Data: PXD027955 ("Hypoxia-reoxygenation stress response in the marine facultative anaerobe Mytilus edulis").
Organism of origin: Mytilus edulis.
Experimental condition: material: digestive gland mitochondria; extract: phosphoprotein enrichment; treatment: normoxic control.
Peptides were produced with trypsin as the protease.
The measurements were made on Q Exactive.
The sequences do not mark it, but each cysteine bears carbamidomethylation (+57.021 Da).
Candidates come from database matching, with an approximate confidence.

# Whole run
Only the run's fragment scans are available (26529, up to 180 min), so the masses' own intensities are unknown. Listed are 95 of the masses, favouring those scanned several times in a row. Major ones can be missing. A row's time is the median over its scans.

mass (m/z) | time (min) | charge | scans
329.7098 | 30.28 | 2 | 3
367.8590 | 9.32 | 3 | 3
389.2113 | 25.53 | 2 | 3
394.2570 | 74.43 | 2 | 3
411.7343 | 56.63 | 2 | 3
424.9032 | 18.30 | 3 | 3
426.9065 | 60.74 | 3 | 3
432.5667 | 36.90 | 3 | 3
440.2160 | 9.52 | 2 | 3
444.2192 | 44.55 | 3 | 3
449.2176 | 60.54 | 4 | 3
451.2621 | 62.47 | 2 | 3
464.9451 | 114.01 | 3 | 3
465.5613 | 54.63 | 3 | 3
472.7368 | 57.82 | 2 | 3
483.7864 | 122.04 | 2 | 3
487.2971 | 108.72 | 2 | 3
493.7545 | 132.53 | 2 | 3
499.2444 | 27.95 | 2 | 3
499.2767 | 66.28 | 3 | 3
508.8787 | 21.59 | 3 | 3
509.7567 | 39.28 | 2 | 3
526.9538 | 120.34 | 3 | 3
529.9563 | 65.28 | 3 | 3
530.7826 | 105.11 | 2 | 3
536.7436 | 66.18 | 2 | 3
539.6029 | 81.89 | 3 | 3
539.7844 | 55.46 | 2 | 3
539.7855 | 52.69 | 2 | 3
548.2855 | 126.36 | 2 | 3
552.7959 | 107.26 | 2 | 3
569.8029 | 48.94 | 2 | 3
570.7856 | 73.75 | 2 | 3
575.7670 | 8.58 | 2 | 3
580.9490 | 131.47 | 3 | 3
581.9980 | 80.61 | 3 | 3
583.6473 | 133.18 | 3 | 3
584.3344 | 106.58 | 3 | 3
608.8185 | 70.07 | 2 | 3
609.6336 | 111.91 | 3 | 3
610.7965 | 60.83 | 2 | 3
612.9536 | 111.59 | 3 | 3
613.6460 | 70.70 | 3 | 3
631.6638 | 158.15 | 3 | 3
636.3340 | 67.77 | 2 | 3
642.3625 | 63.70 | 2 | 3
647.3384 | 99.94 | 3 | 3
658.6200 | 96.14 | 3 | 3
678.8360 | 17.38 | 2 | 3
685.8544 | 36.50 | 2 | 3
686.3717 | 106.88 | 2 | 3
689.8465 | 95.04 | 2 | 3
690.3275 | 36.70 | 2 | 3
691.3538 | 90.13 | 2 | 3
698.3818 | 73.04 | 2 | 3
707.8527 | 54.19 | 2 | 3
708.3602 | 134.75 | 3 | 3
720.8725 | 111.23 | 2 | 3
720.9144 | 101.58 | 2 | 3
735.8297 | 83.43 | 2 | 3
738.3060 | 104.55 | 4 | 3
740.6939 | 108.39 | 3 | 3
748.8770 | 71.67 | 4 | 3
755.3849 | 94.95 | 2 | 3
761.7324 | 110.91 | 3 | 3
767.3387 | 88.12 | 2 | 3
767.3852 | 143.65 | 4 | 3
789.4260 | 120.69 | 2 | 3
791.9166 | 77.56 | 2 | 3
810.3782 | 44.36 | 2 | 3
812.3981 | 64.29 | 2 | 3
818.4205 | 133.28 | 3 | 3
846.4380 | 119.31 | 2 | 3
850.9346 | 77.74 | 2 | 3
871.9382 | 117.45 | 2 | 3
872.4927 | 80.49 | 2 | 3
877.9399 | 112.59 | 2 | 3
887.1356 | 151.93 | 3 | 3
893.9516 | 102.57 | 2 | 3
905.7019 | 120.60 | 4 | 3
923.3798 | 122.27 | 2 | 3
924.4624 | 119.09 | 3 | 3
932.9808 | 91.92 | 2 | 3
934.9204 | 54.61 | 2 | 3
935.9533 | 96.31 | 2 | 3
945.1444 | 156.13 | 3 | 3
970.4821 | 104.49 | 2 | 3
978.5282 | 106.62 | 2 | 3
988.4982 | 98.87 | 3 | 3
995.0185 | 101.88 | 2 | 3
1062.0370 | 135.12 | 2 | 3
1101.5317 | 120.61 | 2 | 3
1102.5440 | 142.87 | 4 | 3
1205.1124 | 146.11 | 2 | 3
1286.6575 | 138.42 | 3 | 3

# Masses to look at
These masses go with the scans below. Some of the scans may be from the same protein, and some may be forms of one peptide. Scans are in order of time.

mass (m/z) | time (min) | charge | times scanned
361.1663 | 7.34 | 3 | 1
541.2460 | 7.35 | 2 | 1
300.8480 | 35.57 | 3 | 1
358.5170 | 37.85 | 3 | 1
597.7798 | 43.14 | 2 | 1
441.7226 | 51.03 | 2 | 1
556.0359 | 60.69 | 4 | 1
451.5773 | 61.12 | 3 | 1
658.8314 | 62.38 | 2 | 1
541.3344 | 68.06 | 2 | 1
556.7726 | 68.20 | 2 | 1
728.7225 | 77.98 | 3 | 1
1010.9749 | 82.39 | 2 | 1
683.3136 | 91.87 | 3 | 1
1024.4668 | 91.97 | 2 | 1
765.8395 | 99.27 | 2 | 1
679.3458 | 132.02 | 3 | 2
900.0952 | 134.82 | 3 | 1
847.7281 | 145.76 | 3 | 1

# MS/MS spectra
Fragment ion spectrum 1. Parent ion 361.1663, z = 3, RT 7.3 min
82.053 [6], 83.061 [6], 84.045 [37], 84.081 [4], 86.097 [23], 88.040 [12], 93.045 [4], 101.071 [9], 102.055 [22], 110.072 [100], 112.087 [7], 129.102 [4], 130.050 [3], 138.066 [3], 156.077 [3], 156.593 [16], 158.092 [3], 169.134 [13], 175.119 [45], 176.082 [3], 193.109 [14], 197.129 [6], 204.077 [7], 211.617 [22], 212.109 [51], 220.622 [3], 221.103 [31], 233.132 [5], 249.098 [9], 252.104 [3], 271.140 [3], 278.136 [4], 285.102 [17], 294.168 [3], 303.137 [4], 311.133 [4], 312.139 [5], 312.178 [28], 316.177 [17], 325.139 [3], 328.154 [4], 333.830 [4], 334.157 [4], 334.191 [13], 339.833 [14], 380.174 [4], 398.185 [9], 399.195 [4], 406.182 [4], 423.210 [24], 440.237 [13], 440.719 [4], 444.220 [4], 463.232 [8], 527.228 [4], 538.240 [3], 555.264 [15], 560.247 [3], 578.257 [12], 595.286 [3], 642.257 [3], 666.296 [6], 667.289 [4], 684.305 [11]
Explained peaks: 175.12 -> y1 +R; 312.18 -> y2 +H; 156.59 -> y2++; 440.24 -> y3 +Q; 220.62 -> y3++; 555.26 -> y4 +D; 278.14 -> y4++; 684.31 -> y5 +E; 399.20 -> y6++ +L; 285.10 -> b2 +HM(ox); 398.19 -> b3 +L; 527.23 -> b4 +E; 642.26 -> b5 +D; 158.09 -> y1-NH3; 294.17 -> y2-H2O; 423.21 -> y3-NH3; 212.11 -> y3-NH3++; 538.24 -> y4-NH3; 666.30 -> y5-H2O; 221.10 -> b2-CH4SO; 380.17 -> b3-H2O; 463.23 -> b4-CH4SO; 578.26 -> b5-CH4SO; 339.83 -> parent-CH4SO+++; 84.05 -> imm E-H2O; 86.10 -> imm L/I; 88.04 -> imm D; 101.07 -> imm Q; 102.06 -> imm E; 110.07 -> imm H; 112.09 -> imm R-NH3
Best candidate: HM(ox)LEDQHR
Est. probability: 0.99

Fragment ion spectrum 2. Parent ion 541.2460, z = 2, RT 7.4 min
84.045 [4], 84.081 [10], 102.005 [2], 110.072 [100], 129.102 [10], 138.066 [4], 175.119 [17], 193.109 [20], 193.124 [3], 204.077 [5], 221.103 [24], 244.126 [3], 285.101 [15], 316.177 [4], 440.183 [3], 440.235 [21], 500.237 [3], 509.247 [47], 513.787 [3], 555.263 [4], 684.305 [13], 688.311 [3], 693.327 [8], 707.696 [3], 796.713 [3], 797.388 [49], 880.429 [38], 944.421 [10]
The same neutral mass as scan 1, at another charge and at about the same time. The peaks in common include that scan's b2, y1, y3, y4 and y5.
Explained peaks: 175.12 -> y1 +R; 440.24 -> y3 +QH; 555.26 -> y4 +D; 684.31 -> y5 +E; 797.39 -> y6 +L; 944.42 -> y7 +M(ox); 285.10 -> b2 +HM(ox); 880.43 -> y7-CH4SO; 221.10 -> b2-CH4SO; 509.25 -> parent-CH4SO++; 84.05 -> imm E-H2O; 110.07 -> imm H
Best candidate: HM(ox)LEDQHR
Est. probability: 0.99

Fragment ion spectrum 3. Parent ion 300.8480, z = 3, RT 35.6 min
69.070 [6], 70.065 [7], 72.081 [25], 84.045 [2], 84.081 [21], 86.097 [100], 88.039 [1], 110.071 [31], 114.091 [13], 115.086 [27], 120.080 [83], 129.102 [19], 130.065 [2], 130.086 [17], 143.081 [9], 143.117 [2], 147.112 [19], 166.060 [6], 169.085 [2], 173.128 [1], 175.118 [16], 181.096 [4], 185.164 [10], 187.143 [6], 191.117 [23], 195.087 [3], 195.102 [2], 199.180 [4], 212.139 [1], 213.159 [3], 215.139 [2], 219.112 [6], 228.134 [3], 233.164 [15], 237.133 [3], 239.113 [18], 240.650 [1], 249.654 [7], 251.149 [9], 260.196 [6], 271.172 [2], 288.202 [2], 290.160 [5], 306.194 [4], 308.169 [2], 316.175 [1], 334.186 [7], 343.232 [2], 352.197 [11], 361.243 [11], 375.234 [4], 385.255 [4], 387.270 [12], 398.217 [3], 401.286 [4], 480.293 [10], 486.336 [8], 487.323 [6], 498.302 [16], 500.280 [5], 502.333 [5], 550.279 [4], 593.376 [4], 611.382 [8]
Explained peaks: 147.11 -> y1 +K; 260.20 -> y2 +L; 361.24 -> y3 +T; 498.30 -> y4 +H; 249.65 -> y4++; 611.38 -> y5 +I; 306.19 -> y5++; 143.08 -> b2 +AA; 129.10 -> y1-H2O; 130.09 -> y1-NH3; 343.23 -> y3-H2O; 480.29 -> y4-H2O; 240.65 -> y4-H2O++; 593.38 -> y5-H2O; 115.09 -> a2; 187.14 -> internal TL-CO; 191.12 -> internal AF-CO; 215.14 -> internal TL; 219.11 -> internal AF; 239.11 -> internal HT; 251.15 -> internal IH; 334.19 -> internal IHT-H2O; 352.20 -> internal IHT; 398.22 -> internal FIH; 84.08 -> imm K-NH3; 86.10 -> imm L/I; 110.07 -> imm H; 120.08 -> imm F
Best candidate: AAFIHTLK
Est. probability: 0.99

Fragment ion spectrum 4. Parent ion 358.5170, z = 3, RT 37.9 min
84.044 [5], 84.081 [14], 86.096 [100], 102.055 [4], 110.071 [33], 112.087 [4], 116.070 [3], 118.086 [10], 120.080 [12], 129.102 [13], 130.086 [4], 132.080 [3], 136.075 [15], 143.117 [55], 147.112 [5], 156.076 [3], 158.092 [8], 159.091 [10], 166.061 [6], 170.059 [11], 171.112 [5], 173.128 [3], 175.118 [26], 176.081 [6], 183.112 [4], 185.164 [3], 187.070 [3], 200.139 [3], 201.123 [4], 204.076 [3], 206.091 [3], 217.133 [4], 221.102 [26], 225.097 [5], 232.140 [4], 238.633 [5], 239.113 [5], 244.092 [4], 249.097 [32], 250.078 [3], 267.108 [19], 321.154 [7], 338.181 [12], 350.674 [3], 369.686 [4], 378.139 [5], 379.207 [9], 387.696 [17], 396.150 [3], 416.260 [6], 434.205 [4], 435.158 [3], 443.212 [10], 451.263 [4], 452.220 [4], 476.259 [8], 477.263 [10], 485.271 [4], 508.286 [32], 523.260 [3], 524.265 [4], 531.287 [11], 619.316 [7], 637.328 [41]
Explained peaks: 175.12 -> y1 +R; 338.18 -> y2 +Y; 451.26 -> y3 +L; 508.29 -> y4 +G; 637.33 -> y5 +E; 387.70 -> y6++ +H; 452.22 -> y7++ +E; 171.11 -> b2 +GL; 158.09 -> y1-NH3; 321.15 -> y2-NH3; 619.32 -> y5-H2O; 443.21 -> y7-H2O++; 143.12 -> a2; 187.07 -> internal EG; 239.11 -> internal EH-CO; 249.10 -> internal EH-H2O; 267.11 -> internal EH; 378.14 -> internal EHE-H2O; 396.15 -> internal EHE; 84.04 -> imm E-H2O; 86.10 -> imm L/I; 102.06 -> imm E; 110.07 -> imm H; 112.09 -> imm R-NH3; 136.08 -> imm Y
Best candidate: GLEHEGLYR
Est. probability: 0.99

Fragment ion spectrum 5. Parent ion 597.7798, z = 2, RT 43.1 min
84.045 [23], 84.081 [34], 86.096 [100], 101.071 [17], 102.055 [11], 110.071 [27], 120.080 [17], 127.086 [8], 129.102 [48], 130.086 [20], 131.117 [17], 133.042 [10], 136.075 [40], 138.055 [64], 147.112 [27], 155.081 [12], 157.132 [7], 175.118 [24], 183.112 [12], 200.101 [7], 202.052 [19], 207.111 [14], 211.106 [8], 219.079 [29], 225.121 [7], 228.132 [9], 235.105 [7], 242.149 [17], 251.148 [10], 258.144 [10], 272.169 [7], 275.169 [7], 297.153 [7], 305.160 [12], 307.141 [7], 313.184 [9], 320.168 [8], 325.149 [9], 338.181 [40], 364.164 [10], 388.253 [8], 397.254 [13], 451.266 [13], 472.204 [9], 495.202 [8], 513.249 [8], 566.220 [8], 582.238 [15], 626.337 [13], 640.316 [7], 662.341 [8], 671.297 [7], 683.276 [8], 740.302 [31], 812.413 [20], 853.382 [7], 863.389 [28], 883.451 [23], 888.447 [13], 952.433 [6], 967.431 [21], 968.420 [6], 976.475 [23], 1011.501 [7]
Explained peaks: 147.11 -> y1 +K; 275.17 -> y2 +Q; 388.25 -> y3 +L; 863.39 -> y7; 976.48 -> y8 +L; 219.08 -> b2 +AM(ox); 129.10 -> y1-H2O; 130.09 -> y1-NH3; 258.14 -> y2-NH3; 155.08 -> b2-CH4SO; 84.05 -> imm E-H2O; 84.08 -> imm K-NH3; 86.10 -> imm L/I; 101.07 -> imm Q; 102.06 -> imm E; 133.04 -> imm C(cam)
Best candidate: AM(ox)LGCEELQK
Est. probability: 0.99

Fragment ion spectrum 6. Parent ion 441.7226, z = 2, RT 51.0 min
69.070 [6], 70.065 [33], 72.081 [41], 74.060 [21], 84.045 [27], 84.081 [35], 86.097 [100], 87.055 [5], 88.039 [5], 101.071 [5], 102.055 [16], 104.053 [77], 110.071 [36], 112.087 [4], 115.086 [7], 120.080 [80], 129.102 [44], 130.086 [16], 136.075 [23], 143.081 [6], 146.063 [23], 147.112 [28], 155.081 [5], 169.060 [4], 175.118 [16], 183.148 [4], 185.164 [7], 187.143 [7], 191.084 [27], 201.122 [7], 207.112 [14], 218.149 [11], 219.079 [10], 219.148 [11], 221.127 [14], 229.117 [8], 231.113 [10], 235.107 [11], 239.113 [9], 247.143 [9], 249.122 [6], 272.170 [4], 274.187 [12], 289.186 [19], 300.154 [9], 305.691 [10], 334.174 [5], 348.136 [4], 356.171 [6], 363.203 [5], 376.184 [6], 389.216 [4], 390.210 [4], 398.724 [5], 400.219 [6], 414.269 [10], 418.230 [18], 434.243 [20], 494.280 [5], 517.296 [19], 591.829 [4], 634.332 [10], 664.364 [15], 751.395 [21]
Explained peaks: 147.11 -> y1 +K; 218.15 -> y2 +A; 289.19 -> y3 +A; 418.23 -> y4 +E; 517.30 -> y5 +V; 664.36 -> y6 +F; 751.40 -> y7 +S; 219.08 -> b2 +MS; 129.10 -> y1-H2O; 130.09 -> y1-NH3; 201.12 -> y2-NH3; 400.22 -> y4-H2O; 348.14 -> b3-H2O; 191.08 -> a2; 300.15 -> internal VEA; 334.17 -> internal SFV; 376.18 -> internal FVE; 72.08 -> imm V; 84.05 -> imm E-H2O; 84.08 -> imm K-NH3; 102.06 -> imm E; 104.05 -> imm M; 120.08 -> imm F
Best candidate: MSFVEAAK
Est. probability: 0.99

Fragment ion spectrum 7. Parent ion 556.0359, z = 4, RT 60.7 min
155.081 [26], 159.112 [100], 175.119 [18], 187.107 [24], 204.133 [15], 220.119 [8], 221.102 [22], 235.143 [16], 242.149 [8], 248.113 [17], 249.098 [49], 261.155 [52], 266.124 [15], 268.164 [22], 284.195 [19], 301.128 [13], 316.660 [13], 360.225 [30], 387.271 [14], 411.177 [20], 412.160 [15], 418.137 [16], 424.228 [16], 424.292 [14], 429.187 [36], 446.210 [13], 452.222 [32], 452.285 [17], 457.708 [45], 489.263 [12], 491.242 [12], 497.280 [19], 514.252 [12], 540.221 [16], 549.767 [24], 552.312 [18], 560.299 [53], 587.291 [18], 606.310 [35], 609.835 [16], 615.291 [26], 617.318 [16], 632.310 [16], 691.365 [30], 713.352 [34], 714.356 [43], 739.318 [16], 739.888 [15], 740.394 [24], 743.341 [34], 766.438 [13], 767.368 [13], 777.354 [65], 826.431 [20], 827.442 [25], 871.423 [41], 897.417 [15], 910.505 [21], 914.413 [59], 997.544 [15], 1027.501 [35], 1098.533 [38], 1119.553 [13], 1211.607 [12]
Explained peaks: 204.13 -> y2 +GK; 261.16 -> y3 +G; 360.23 -> y4 +V; 489.26 -> y5 +E; 617.32 -> y6 +Q; 777.35 -> y7 +C; 914.41 -> y8 +H; 457.71 -> y8++; 1027.50 -> y9 +L; 514.25 -> y9++; 1098.53 -> y10 +A; 549.77 -> y10++; 1211.61 -> y11 +L; 606.31 -> y11++; 691.37 -> y13++ +GL; 739.89 -> y14++ +P; 187.11 -> b2 +SV; 452.22 -> b4 +QH; 615.29 -> b5 +Y; 743.34 -> b6 +Q; 897.42 -> b8 +PG; 159.11 -> a2; 424.23 -> a4; 587.29 -> a5; 155.08 -> internal PG; 266.12 -> internal QH; 268.16 -> internal PGL; 284.20 -> internal GLL; 301.13 -> internal HY; 411.18 -> internal LHC; 418.14 -> internal CQE; 429.19 -> internal QHY; 452.29 -> internal PGLLA; 740.39 -> y14++ 13C
Best candidate: SVQHYQPGLLALHCQEVGGK
Est. probability: 0.99

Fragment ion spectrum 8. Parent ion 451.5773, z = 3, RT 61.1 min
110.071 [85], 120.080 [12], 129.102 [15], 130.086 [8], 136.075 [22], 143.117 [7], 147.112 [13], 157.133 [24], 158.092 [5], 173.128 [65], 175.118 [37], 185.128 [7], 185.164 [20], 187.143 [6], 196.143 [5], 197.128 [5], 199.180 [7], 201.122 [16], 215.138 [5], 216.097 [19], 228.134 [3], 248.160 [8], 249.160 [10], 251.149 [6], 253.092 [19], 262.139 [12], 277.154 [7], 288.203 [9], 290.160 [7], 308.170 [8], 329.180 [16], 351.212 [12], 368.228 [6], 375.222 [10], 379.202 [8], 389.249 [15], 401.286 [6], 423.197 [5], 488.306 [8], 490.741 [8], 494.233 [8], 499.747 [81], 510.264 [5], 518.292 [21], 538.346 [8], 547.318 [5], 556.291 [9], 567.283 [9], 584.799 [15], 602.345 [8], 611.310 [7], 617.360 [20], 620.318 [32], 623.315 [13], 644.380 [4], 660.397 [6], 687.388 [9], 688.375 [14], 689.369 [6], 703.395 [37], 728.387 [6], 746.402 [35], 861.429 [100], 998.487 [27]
Explained peaks: 175.12 -> y1 +R; 288.20 -> y2 +I; 389.25 -> y3 +T; 518.29 -> y4 +E; 617.36 -> y5 +V; 746.40 -> y6 +E; 861.43 -> y7 +D; 998.49 -> y8 +H; 499.75 -> y8++; 556.29 -> y9++ +L; 584.80 -> y10++ +G; 620.32 -> y11++ +A; 185.13 -> b2 +IA; 158.09 -> y1-NH3; 728.39 -> y6-H2O; 490.74 -> y8-H2O++; 611.31 -> y11-H2O++; 157.13 -> a2; 187.14 -> internal TI-CO; 197.13 -> internal TI-H2O; 215.14 -> internal TI; 251.15 -> internal LH; 253.09 -> internal HD; 308.17 -> internal GLH; 423.20 -> internal GLHD; 110.07 -> imm H
Best candidate: IAGLHDEVETIR
Est. probability: 0.99

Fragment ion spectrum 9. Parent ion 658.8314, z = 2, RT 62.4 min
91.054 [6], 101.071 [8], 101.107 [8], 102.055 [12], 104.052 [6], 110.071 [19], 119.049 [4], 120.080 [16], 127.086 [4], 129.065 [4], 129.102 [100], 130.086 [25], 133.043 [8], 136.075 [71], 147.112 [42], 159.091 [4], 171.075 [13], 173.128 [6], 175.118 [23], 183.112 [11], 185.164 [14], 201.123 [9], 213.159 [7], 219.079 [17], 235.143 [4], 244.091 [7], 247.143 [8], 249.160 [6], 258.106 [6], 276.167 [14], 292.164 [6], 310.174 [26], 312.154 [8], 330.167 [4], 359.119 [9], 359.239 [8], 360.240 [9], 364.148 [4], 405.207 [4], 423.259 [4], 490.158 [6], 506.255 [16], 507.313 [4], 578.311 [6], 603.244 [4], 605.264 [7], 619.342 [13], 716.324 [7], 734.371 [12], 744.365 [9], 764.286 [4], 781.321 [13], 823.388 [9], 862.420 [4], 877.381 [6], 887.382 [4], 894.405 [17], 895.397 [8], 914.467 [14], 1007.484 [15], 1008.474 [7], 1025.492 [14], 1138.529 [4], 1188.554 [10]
Explained peaks: 147.11 -> y1 +K; 310.17 -> y2 +Y; 423.26 -> y3 +L; 1025.49 -> y8; 1188.55 -> y9 +Y; 292.16 -> b2 +KY; 781.32 -> b6; 894.41 -> b7 +L; 1007.48 -> b8 +L; 129.10 -> y1-H2O; 130.09 -> y1-NH3; 1008.47 -> y8-NH3; 764.29 -> b6-NH3; 877.38 -> b7-NH3; 101.11 -> a1; 359.12 -> internal DNE; 490.16 -> internal DNEM; 102.06 -> imm E; 104.05 -> imm M; 136.08 -> imm Y
Best candidate: KYDNEMLLYK
Est. probability: 0.99

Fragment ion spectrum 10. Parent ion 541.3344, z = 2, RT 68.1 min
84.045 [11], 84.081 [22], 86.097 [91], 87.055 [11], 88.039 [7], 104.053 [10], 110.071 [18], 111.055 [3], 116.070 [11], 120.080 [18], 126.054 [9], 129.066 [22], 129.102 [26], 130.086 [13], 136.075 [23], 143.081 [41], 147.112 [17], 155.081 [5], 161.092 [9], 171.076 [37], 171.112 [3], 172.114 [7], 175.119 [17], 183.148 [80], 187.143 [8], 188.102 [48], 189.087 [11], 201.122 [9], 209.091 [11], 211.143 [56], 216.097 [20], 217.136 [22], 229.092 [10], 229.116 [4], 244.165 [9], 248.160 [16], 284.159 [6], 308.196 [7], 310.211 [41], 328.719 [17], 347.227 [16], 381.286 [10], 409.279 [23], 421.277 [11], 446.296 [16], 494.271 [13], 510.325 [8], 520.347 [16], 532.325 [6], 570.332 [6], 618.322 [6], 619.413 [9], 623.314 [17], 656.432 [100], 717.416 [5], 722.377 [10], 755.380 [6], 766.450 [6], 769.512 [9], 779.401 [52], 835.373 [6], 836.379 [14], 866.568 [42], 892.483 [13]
Explained peaks: 147.11 -> y1 +K; 248.16 -> y2 +T; 347.23 -> y3 +V; 446.30 -> y4 +V; 656.43 -> y6 +PI; 328.72 -> y6++; 769.51 -> y7 +L; 866.57 -> y8 +P; 216.10 -> b2 +NT; 129.10 -> y1-H2O; 130.09 -> y1-NH3; 87.06 -> a1; 188.10 -> a2; 532.33 -> parent-H2O++; 308.20 -> internal PLP; 310.21 -> internal PIV; 409.28 -> internal PIVV; 421.28 -> internal PLPI; 510.33 -> internal PIVVT; 520.35 -> internal PLPIV; 619.41 -> internal PLPIVV; 84.08 -> imm K-NH3; 86.10 -> imm L/I
Best candidate: NTPLPIVVTK
Est. probability: 0.99

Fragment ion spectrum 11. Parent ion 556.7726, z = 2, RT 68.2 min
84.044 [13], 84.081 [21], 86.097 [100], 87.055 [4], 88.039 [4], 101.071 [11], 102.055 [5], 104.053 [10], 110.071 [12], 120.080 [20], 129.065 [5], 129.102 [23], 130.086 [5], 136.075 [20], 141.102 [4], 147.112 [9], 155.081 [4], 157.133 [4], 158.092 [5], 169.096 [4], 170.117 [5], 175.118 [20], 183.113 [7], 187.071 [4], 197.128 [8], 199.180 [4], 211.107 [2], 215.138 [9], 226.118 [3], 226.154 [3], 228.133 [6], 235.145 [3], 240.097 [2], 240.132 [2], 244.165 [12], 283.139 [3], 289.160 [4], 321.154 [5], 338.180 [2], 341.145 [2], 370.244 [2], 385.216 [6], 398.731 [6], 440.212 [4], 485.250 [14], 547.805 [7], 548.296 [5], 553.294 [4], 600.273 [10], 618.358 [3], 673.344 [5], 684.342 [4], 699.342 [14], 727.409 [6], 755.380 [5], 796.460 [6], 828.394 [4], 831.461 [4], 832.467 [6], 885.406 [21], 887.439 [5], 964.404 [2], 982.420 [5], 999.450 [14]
Explained peaks: 175.12 -> y1 +R; 338.18 -> y2 +Y; 485.25 -> y3 +F; 600.27 -> y4 +D; 699.34 -> y5 +V; 885.41 -> y7 +GE; 999.45 -> y8 +N; 228.13 -> b2 +IN; 158.09 -> y1-NH3; 321.15 -> y2-NH3; 982.42 -> y8-NH3; 211.11 -> b2-NH3; 187.07 -> internal GE; 84.04 -> imm E-H2O; 86.10 -> imm L/I; 87.06 -> imm N; 88.04 -> imm D; 102.06 -> imm E; 120.08 -> imm F; 136.08 -> imm Y
Best candidate: INGEVDFYR
Est. probability: 0.99

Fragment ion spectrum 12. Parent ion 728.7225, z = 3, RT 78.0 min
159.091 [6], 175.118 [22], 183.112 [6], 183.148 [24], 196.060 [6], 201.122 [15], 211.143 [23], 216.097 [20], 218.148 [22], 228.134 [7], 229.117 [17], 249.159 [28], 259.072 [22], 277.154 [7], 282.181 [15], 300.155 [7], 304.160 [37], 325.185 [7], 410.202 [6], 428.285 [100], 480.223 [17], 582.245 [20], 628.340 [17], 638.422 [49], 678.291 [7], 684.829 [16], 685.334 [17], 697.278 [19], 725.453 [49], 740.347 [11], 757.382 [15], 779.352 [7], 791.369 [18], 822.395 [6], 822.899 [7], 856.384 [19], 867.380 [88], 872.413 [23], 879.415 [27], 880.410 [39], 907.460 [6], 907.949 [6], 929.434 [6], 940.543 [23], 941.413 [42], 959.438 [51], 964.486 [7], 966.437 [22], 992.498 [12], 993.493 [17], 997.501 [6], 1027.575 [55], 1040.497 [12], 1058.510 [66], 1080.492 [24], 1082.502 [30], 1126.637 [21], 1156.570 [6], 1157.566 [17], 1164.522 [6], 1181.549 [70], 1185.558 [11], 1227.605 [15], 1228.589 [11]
Explained peaks: 218.15 -> y2 +AK; 428.29 -> y4 +PL; 638.42 -> y6 +PL; 725.45 -> y7 +S; 940.54 -> y9 +SQ; 1027.58 -> y10 +S; 1126.64 -> y11 +V; 628.34 -> b6; 757.38 -> b7 +E; 872.41 -> b8 +D; 959.44 -> b9 +S; 480.22 -> b9++; 1058.51 -> b10 +V; 1157.57 -> b11 +V; 822.40 -> b16++; 201.12 -> y2-NH3; 1040.50 -> b10-H2O; 183.15 -> internal PL-CO; 211.14 -> internal PL; 216.10 -> internal SQ; 228.13 -> internal NL; 282.18 -> internal PLA; 822.90 -> b16++ 13C
Best candidate: KSQGNLEDSVVSSQSPLPLAK
Est. probability: 0.99

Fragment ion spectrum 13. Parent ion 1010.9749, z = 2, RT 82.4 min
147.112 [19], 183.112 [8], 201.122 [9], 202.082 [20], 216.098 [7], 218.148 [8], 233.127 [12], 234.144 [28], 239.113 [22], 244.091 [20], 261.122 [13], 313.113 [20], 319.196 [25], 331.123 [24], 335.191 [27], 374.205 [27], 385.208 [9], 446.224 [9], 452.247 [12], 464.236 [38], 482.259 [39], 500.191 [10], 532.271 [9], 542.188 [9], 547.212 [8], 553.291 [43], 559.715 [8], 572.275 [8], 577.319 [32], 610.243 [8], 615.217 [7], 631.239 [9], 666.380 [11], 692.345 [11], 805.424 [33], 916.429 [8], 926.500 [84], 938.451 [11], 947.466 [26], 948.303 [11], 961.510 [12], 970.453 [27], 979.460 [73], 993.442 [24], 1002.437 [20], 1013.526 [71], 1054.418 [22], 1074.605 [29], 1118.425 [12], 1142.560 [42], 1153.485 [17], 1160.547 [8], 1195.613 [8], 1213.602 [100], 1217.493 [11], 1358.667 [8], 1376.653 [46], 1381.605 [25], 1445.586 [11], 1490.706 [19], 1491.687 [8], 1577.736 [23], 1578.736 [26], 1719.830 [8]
Explained peaks: 147.11 -> y1 +K; 218.15 -> y2 +A; 319.20 -> y3 +T; 482.26 -> y4 +Y; 553.29 -> y5 +A; 666.38 -> y6 +L; 926.50 -> y8 +PY; 1013.53 -> y9 +S; 1142.56 -> y10 +E; 1213.60 -> y11 +A; 1376.65 -> y12 +Y; 1490.71 -> y13 +N; 1577.74 -> y14 +S; 201.12 -> b2 +LS; 1358.67 -> y12-H2O; 183.11 -> b2-H2O; 202.08 -> internal SN; 216.10 -> internal NE-CO; 233.13 -> internal PY-CO; 244.09 -> internal NE; 261.12 -> internal PY; 313.11 -> internal SNE-H2O; 331.12 -> internal SNE; 374.21 -> internal PYL; 1578.74 -> y14 13C
Best candidate: LSNESNYAESPYLAYTAK
Est. probability: 0.99

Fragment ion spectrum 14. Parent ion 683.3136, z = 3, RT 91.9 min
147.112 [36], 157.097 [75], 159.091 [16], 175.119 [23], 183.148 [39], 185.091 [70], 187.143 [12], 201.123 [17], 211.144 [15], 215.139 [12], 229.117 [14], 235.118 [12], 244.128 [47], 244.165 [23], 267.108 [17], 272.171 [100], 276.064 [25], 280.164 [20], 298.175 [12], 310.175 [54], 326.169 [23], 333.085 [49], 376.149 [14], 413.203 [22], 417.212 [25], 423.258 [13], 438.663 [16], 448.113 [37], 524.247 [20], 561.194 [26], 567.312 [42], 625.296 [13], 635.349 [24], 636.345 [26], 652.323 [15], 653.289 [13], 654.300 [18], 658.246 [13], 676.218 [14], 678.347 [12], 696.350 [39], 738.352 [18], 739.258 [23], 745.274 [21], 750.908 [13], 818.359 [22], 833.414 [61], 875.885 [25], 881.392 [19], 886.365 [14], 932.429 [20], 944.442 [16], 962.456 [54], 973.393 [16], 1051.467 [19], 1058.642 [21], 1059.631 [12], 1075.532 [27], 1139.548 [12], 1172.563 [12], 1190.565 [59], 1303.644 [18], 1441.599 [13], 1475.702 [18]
Explained peaks: 147.11 -> y1 +K; 310.18 -> y2 +Y; 423.26 -> y3 +I; 567.31 -> y5 +SG; 696.35 -> y6 +E; 833.41 -> y7 +H; 417.21 -> y7++; 962.46 -> y8 +E; 1075.53 -> y9 +I; 1190.57 -> y10 +D; 1303.64 -> y11 +I; 652.32 -> y11++; 1475.70 -> y13 +GD; 738.35 -> y13++; 818.36 -> y14++ +C; 875.89 -> y15++ +D; 932.43 -> y16++ +L; 654.30 -> y17+++ +P; 185.09 -> b2 +SP; 298.18 -> b3 +L; 413.20 -> b4 +D; 745.27 -> b7 +CGD; 973.39 -> b9 +ID; 678.35 -> y6-H2O; 944.44 -> y8-H2O; 1172.56 -> y10-H2O; 280.16 -> b3-H2O; 157.10 -> a2; 183.15 -> internal PL-CO; 201.12 -> internal LD-CO; 211.14 -> internal PL; 229.12 -> internal LD; 267.11 -> internal EH; 276.06 -> internal DC; 326.17 -> internal PLD; 333.09 -> internal DCG; 448.11 -> internal DCGD; 658.25 -> internal PLDCGD
Best candidate: SPLDCGDIDIEHESGIYK
Est. probability: 0.99

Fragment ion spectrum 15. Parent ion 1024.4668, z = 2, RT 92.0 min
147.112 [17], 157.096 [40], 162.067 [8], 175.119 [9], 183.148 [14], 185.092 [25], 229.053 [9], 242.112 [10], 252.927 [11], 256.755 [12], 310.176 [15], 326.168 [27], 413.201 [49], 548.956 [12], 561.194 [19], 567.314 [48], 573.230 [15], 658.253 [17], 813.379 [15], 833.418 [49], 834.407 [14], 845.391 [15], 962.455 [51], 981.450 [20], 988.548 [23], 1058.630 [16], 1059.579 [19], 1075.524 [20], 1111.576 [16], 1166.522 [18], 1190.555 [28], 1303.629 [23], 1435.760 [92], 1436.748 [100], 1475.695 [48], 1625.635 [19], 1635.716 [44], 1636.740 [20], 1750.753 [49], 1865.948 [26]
Same neutral mass as scan 14, in a different charge state and at about the same time. Shared peaks include that scan's y2, y5, y7, y8, y9, y10, y11 and y13.
Explained peaks: 147.11 -> y1 +K; 310.18 -> y2 +Y; 567.31 -> y5 +SGI; 833.42 -> y7 +HE; 962.46 -> y8 +E; 1075.52 -> y9 +I; 1190.56 -> y10 +D; 1303.63 -> y11 +I; 1475.70 -> y13 +GD; 1635.72 -> y14 +C; 1750.75 -> y15 +D; 185.09 -> b2 +SP; 413.20 -> b4 +LD; 573.23 -> b5 +C; 157.10 -> a2; 326.17 -> internal PLD
Best candidate: SPLDCGDIDIEHESGIYK
Est. probability: 0.99

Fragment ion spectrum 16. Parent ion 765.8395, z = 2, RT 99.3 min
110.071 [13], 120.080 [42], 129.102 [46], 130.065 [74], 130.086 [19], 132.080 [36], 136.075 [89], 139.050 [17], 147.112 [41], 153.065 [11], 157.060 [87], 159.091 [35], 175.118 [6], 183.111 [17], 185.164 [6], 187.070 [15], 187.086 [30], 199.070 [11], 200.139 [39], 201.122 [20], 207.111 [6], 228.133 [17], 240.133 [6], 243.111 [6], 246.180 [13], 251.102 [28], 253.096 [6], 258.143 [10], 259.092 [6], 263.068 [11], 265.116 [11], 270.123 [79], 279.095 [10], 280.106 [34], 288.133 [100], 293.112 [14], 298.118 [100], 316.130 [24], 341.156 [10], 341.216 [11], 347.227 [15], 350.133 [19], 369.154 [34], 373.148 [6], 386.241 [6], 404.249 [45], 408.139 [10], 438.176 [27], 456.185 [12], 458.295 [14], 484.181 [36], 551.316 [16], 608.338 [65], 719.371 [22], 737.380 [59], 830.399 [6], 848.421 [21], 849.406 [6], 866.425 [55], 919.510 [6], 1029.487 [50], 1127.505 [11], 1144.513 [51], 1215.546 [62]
Explained peaks: 147.11 -> y1 +K; 246.18 -> y2 +V; 347.23 -> y3 +T; 404.25 -> y4 +G; 551.32 -> y5 +F; 608.34 -> y6 +G; 737.38 -> y7 +E; 866.43 -> y8 +E; 1029.49 -> y9 +Y; 1144.51 -> y10 +D; 1215.55 -> y11 +A; 316.13 -> b2 +EW; 129.10 -> y1-H2O; 130.09 -> y1-NH3; 386.24 -> y4-H2O; 719.37 -> y7-H2O; 848.42 -> y8-H2O; 298.12 -> b2-H2O; 369.15 -> b3-H2O; 484.18 -> b4-H2O; 288.13 -> a2; 183.11 -> internal TV-H2O; 187.07 -> internal AD; 201.12 -> internal TV; 240.13 -> internal GTV-H2O; 251.10 -> internal DY-CO; 258.14 -> internal GTV; 259.09 -> internal EE; 265.12 -> internal YE-CO; 279.10 -> internal DY; 293.11 -> internal YE; 350.13 -> internal ADY; 373.15 -> internal WAD; 408.14 -> internal DYE; 120.08 -> imm F; 136.08 -> imm Y; 159.09 -> imm W
Best candidate: EWADYEEGFGTVK
Est. probability: 0.99

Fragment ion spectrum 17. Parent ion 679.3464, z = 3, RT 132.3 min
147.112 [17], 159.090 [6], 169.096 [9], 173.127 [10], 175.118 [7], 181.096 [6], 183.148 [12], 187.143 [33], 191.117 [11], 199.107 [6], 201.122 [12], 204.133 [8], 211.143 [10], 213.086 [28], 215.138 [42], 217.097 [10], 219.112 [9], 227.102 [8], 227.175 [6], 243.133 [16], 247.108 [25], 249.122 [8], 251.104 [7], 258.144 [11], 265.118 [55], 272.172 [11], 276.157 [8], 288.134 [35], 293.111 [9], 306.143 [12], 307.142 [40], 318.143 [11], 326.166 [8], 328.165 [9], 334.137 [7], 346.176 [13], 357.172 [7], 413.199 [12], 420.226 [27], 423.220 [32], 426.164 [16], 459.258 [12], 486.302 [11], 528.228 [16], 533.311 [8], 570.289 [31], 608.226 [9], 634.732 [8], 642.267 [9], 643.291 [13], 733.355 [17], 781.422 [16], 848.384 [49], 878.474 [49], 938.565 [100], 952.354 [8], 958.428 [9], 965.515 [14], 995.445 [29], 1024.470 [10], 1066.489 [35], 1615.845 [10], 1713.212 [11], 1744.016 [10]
Explained peaks: 147.11 -> y1 +K; 307.14 -> y2 +C; 420.23 -> y3 +L; 533.31 -> y4 +I; 781.42 -> y6 +TF; 878.47 -> y7 +P; 965.52 -> y8 +S; 243.13 -> b2 +IE; 643.29 -> b6; 958.43 -> b9 +ISD; 326.17 -> b3-H2O; 413.20 -> b4-H2O; 215.14 -> a2; 328.17 -> internal PTF-H2O; 346.18 -> internal PTF; 459.26 -> internal PTFI; 528.23 -> internal PDISD
Best candidate: IETSPDISDLSPTFILCK
Est. probability: 0.99
Probable second peptide in the scan: EYAFDYFFEK (2+), giving 293.11 -> b2; 423.22 -> y3; 570.29 -> y4; 733.36 -> y5; 848.38 -> y6; 995.45 -> y7; 1066.49 -> y8

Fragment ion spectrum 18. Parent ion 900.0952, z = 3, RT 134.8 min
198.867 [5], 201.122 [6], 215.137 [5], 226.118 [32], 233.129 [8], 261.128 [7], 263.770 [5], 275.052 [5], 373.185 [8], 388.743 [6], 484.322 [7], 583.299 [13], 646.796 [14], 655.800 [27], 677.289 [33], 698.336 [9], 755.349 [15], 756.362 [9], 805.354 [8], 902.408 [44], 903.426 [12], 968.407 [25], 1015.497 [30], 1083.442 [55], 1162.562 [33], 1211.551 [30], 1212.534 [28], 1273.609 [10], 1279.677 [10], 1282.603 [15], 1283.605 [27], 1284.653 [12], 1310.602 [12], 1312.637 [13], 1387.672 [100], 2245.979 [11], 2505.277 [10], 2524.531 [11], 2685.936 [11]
Explained peaks: 583.30 -> y4; 698.34 -> y5 +D; 755.35 -> y6 +G; 902.41 -> y7 +F; 1015.50 -> y8 +I; 1162.56 -> y9 +F; 1387.67 -> y11 +PQ; 677.29 -> b5; 805.35 -> b6 +Q; 968.41 -> b7 +Y; 1083.44 -> b8 +D; 1211.55 -> b9 +K; 1310.60 -> b10 +V; 655.80 -> b10++; 1273.61 -> y10-NH3; 646.80 -> b10-H2O++; 1282.60 -> a10; 226.12 -> internal PQ; 373.19 -> internal PQF; 1283.61 -> a10 13C
Best candidate: RFEEDQYDKVPQFIFGDFNFR at M+1
Est. probability: 0.99

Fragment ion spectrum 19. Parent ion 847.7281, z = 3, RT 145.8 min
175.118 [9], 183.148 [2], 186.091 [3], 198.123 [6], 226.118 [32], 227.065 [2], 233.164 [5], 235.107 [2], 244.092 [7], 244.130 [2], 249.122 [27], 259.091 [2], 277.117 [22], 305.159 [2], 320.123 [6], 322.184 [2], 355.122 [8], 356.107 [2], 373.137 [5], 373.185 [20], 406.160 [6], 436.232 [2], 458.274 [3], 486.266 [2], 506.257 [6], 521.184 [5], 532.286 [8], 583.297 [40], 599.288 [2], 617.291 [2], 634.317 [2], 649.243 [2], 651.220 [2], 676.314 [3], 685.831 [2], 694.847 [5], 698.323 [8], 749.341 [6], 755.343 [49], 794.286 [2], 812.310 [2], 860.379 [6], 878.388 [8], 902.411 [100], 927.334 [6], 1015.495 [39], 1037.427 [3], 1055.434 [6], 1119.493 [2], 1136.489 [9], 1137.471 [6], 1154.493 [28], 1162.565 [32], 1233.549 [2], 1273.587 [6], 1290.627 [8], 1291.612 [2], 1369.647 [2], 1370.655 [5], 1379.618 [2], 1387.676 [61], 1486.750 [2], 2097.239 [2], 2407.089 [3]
Explained peaks: 175.12 -> y1 +R; 322.18 -> y2 +F; 436.23 -> y3 +N; 583.30 -> y4 +F; 698.32 -> y5 +D; 755.34 -> y6 +G; 902.41 -> y7 +F; 1015.50 -> y8 +I; 1162.57 -> y9 +F; 1290.63 -> y10 +Q; 1387.68 -> y11 +P; 1486.75 -> y12 +V; 277.12 -> b2 +FE; 406.16 -> b3 +E; 521.18 -> b4 +D; 649.24 -> b5 +Q; 812.31 -> b6 +Y; 927.33 -> b7 +D; 1055.43 -> b8 +K; 1154.49 -> b9 +V; 1379.62 -> b11 +PQ; 305.16 -> y2-NH3; 1273.59 -> y10-NH3; 1369.65 -> y11-H2O; 1370.66 -> y11-NH3; 685.83 -> y11-NH3++; 794.29 -> b6-H2O; 1037.43 -> b8-H2O; 1136.49 -> b9-H2O; 1137.47 -> b9-NH3; 1233.55 -> b10-H2O; 249.12 -> a2; 198.12 -> internal PQ-CO; 226.12 -> internal PQ; 244.09 -> internal DQ; 244.13 -> internal DK; 259.09 -> internal EE; 320.12 -> internal FGD; 355.12 -> internal EDQ-H2O; 373.14 -> internal EDQ; 373.19 -> internal PQF; 486.27 -> internal PQFI; 506.26 -> internal YDKV
Best candidate: FEEDQYDKVPQFIFGDFNFR
Est. probability: 0.99

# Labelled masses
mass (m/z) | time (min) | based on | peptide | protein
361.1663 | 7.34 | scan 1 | HM(ox)LEDQHR | Peroxisomal biogenesis factor 3 (A0A8S3QI41)
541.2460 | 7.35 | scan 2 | HM(ox)LEDQHR | Peroxisomal biogenesis factor 3 (A0A8S3QI41)
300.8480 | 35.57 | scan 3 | AAFIHTLK | inositol-polyphosphate 5-phosphatase (A0A8S3QWF1)
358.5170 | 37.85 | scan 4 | GLEHEGLYR | Beta-chimaerin (A0A8S3R277)
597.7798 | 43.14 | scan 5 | AM(ox)LGCEELQK | inositol-polyphosphate 5-phosphatase (A0A8S3QWF1)
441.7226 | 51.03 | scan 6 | MSFVEAAK | inositol-polyphosphate 5-phosphatase (A0A8S3QWF1)
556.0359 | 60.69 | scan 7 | SVQHYQPGLLALHCQEVGGK | inositol-polyphosphate 5-phosphatase (A0A8S3QWF1)
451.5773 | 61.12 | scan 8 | IAGLHDEVETIR | Beta-chimaerin (A0A8S3R277)
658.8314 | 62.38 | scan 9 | KYDNEMLLYK | inositol-polyphosphate 5-phosphatase (A0A8S3QWF1)
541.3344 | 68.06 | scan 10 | NTPLPIVVTK | Beta-chimaerin (A0A8S3R277)
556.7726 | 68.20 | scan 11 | INGEVDFYR | Fibrinogen C-terminal domain-containing protein (A0A8S3RCM2)
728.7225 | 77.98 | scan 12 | KSQGNLEDSVVSSQSPLPLAK | inositol-polyphosphate 5-phosphatase (A0A8S3QWF1)
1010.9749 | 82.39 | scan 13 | LSNESNYAESPYLAYTAK | Beta-chimaerin (A0A8S3R277)
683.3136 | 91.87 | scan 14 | SPLDCGDIDIEHESGIYK | Fibrinogen C-terminal domain-containing protein (A0A8S3RCM2)
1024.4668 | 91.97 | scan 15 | SPLDCGDIDIEHESGIYK | Fibrinogen C-terminal domain-containing protein (A0A8S3RCM2)
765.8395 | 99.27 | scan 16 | EWADYEEGFGTVK | Fibrinogen C-terminal domain-containing protein (A0A8S3RCM2)
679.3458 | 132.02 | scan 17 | IETSPDISDLSPTFILCK | Peroxisomal biogenesis factor 3 (A0A8S3QI41)
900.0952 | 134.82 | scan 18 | RFEEDQYDKVPQFIFGDFNFR at M+1 | inositol-polyphosphate 5-phosphatase (A0A8S3QWF1)
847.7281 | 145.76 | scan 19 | FEEDQYDKVPQFIFGDFNFR | inositol-polyphosphate 5-phosphatase (A0A8S3QWF1)

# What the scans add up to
- Scans 1, 2 and 17: 2 peptides of Peroxisomal biogenesis factor 3 (MEDL_11337, A0A8S3QI41). These scans cover residues 219-236 and 294-301 of its 364 residues.
- Scans 3, 5, 6, 7, 9, 12, 18 and 19: 8 peptides of inositol-polyphosphate 5-phosphatase (MEDL_15374, A0A8S3QWF1). These scans cover residues 36-55, 70-79, 257-285, 352-361, 442-462 and 519-526 of its 683 residues.
- Scans 4, 8, 10 and 13: 4 peptides of Beta-chimaerin (MEDL_15846, A0A8S3R277). These scans cover residues 157-174, 301-310 and 319-339 of its 502 residues.
- Scans 11, 14, 15 and 16: 3 peptides of Fibrinogen C-terminal domain-containing protein (MEDL_17380, A0A8S3RCM2). These scans cover residues 52-69 and 101-122 of its 265 residues.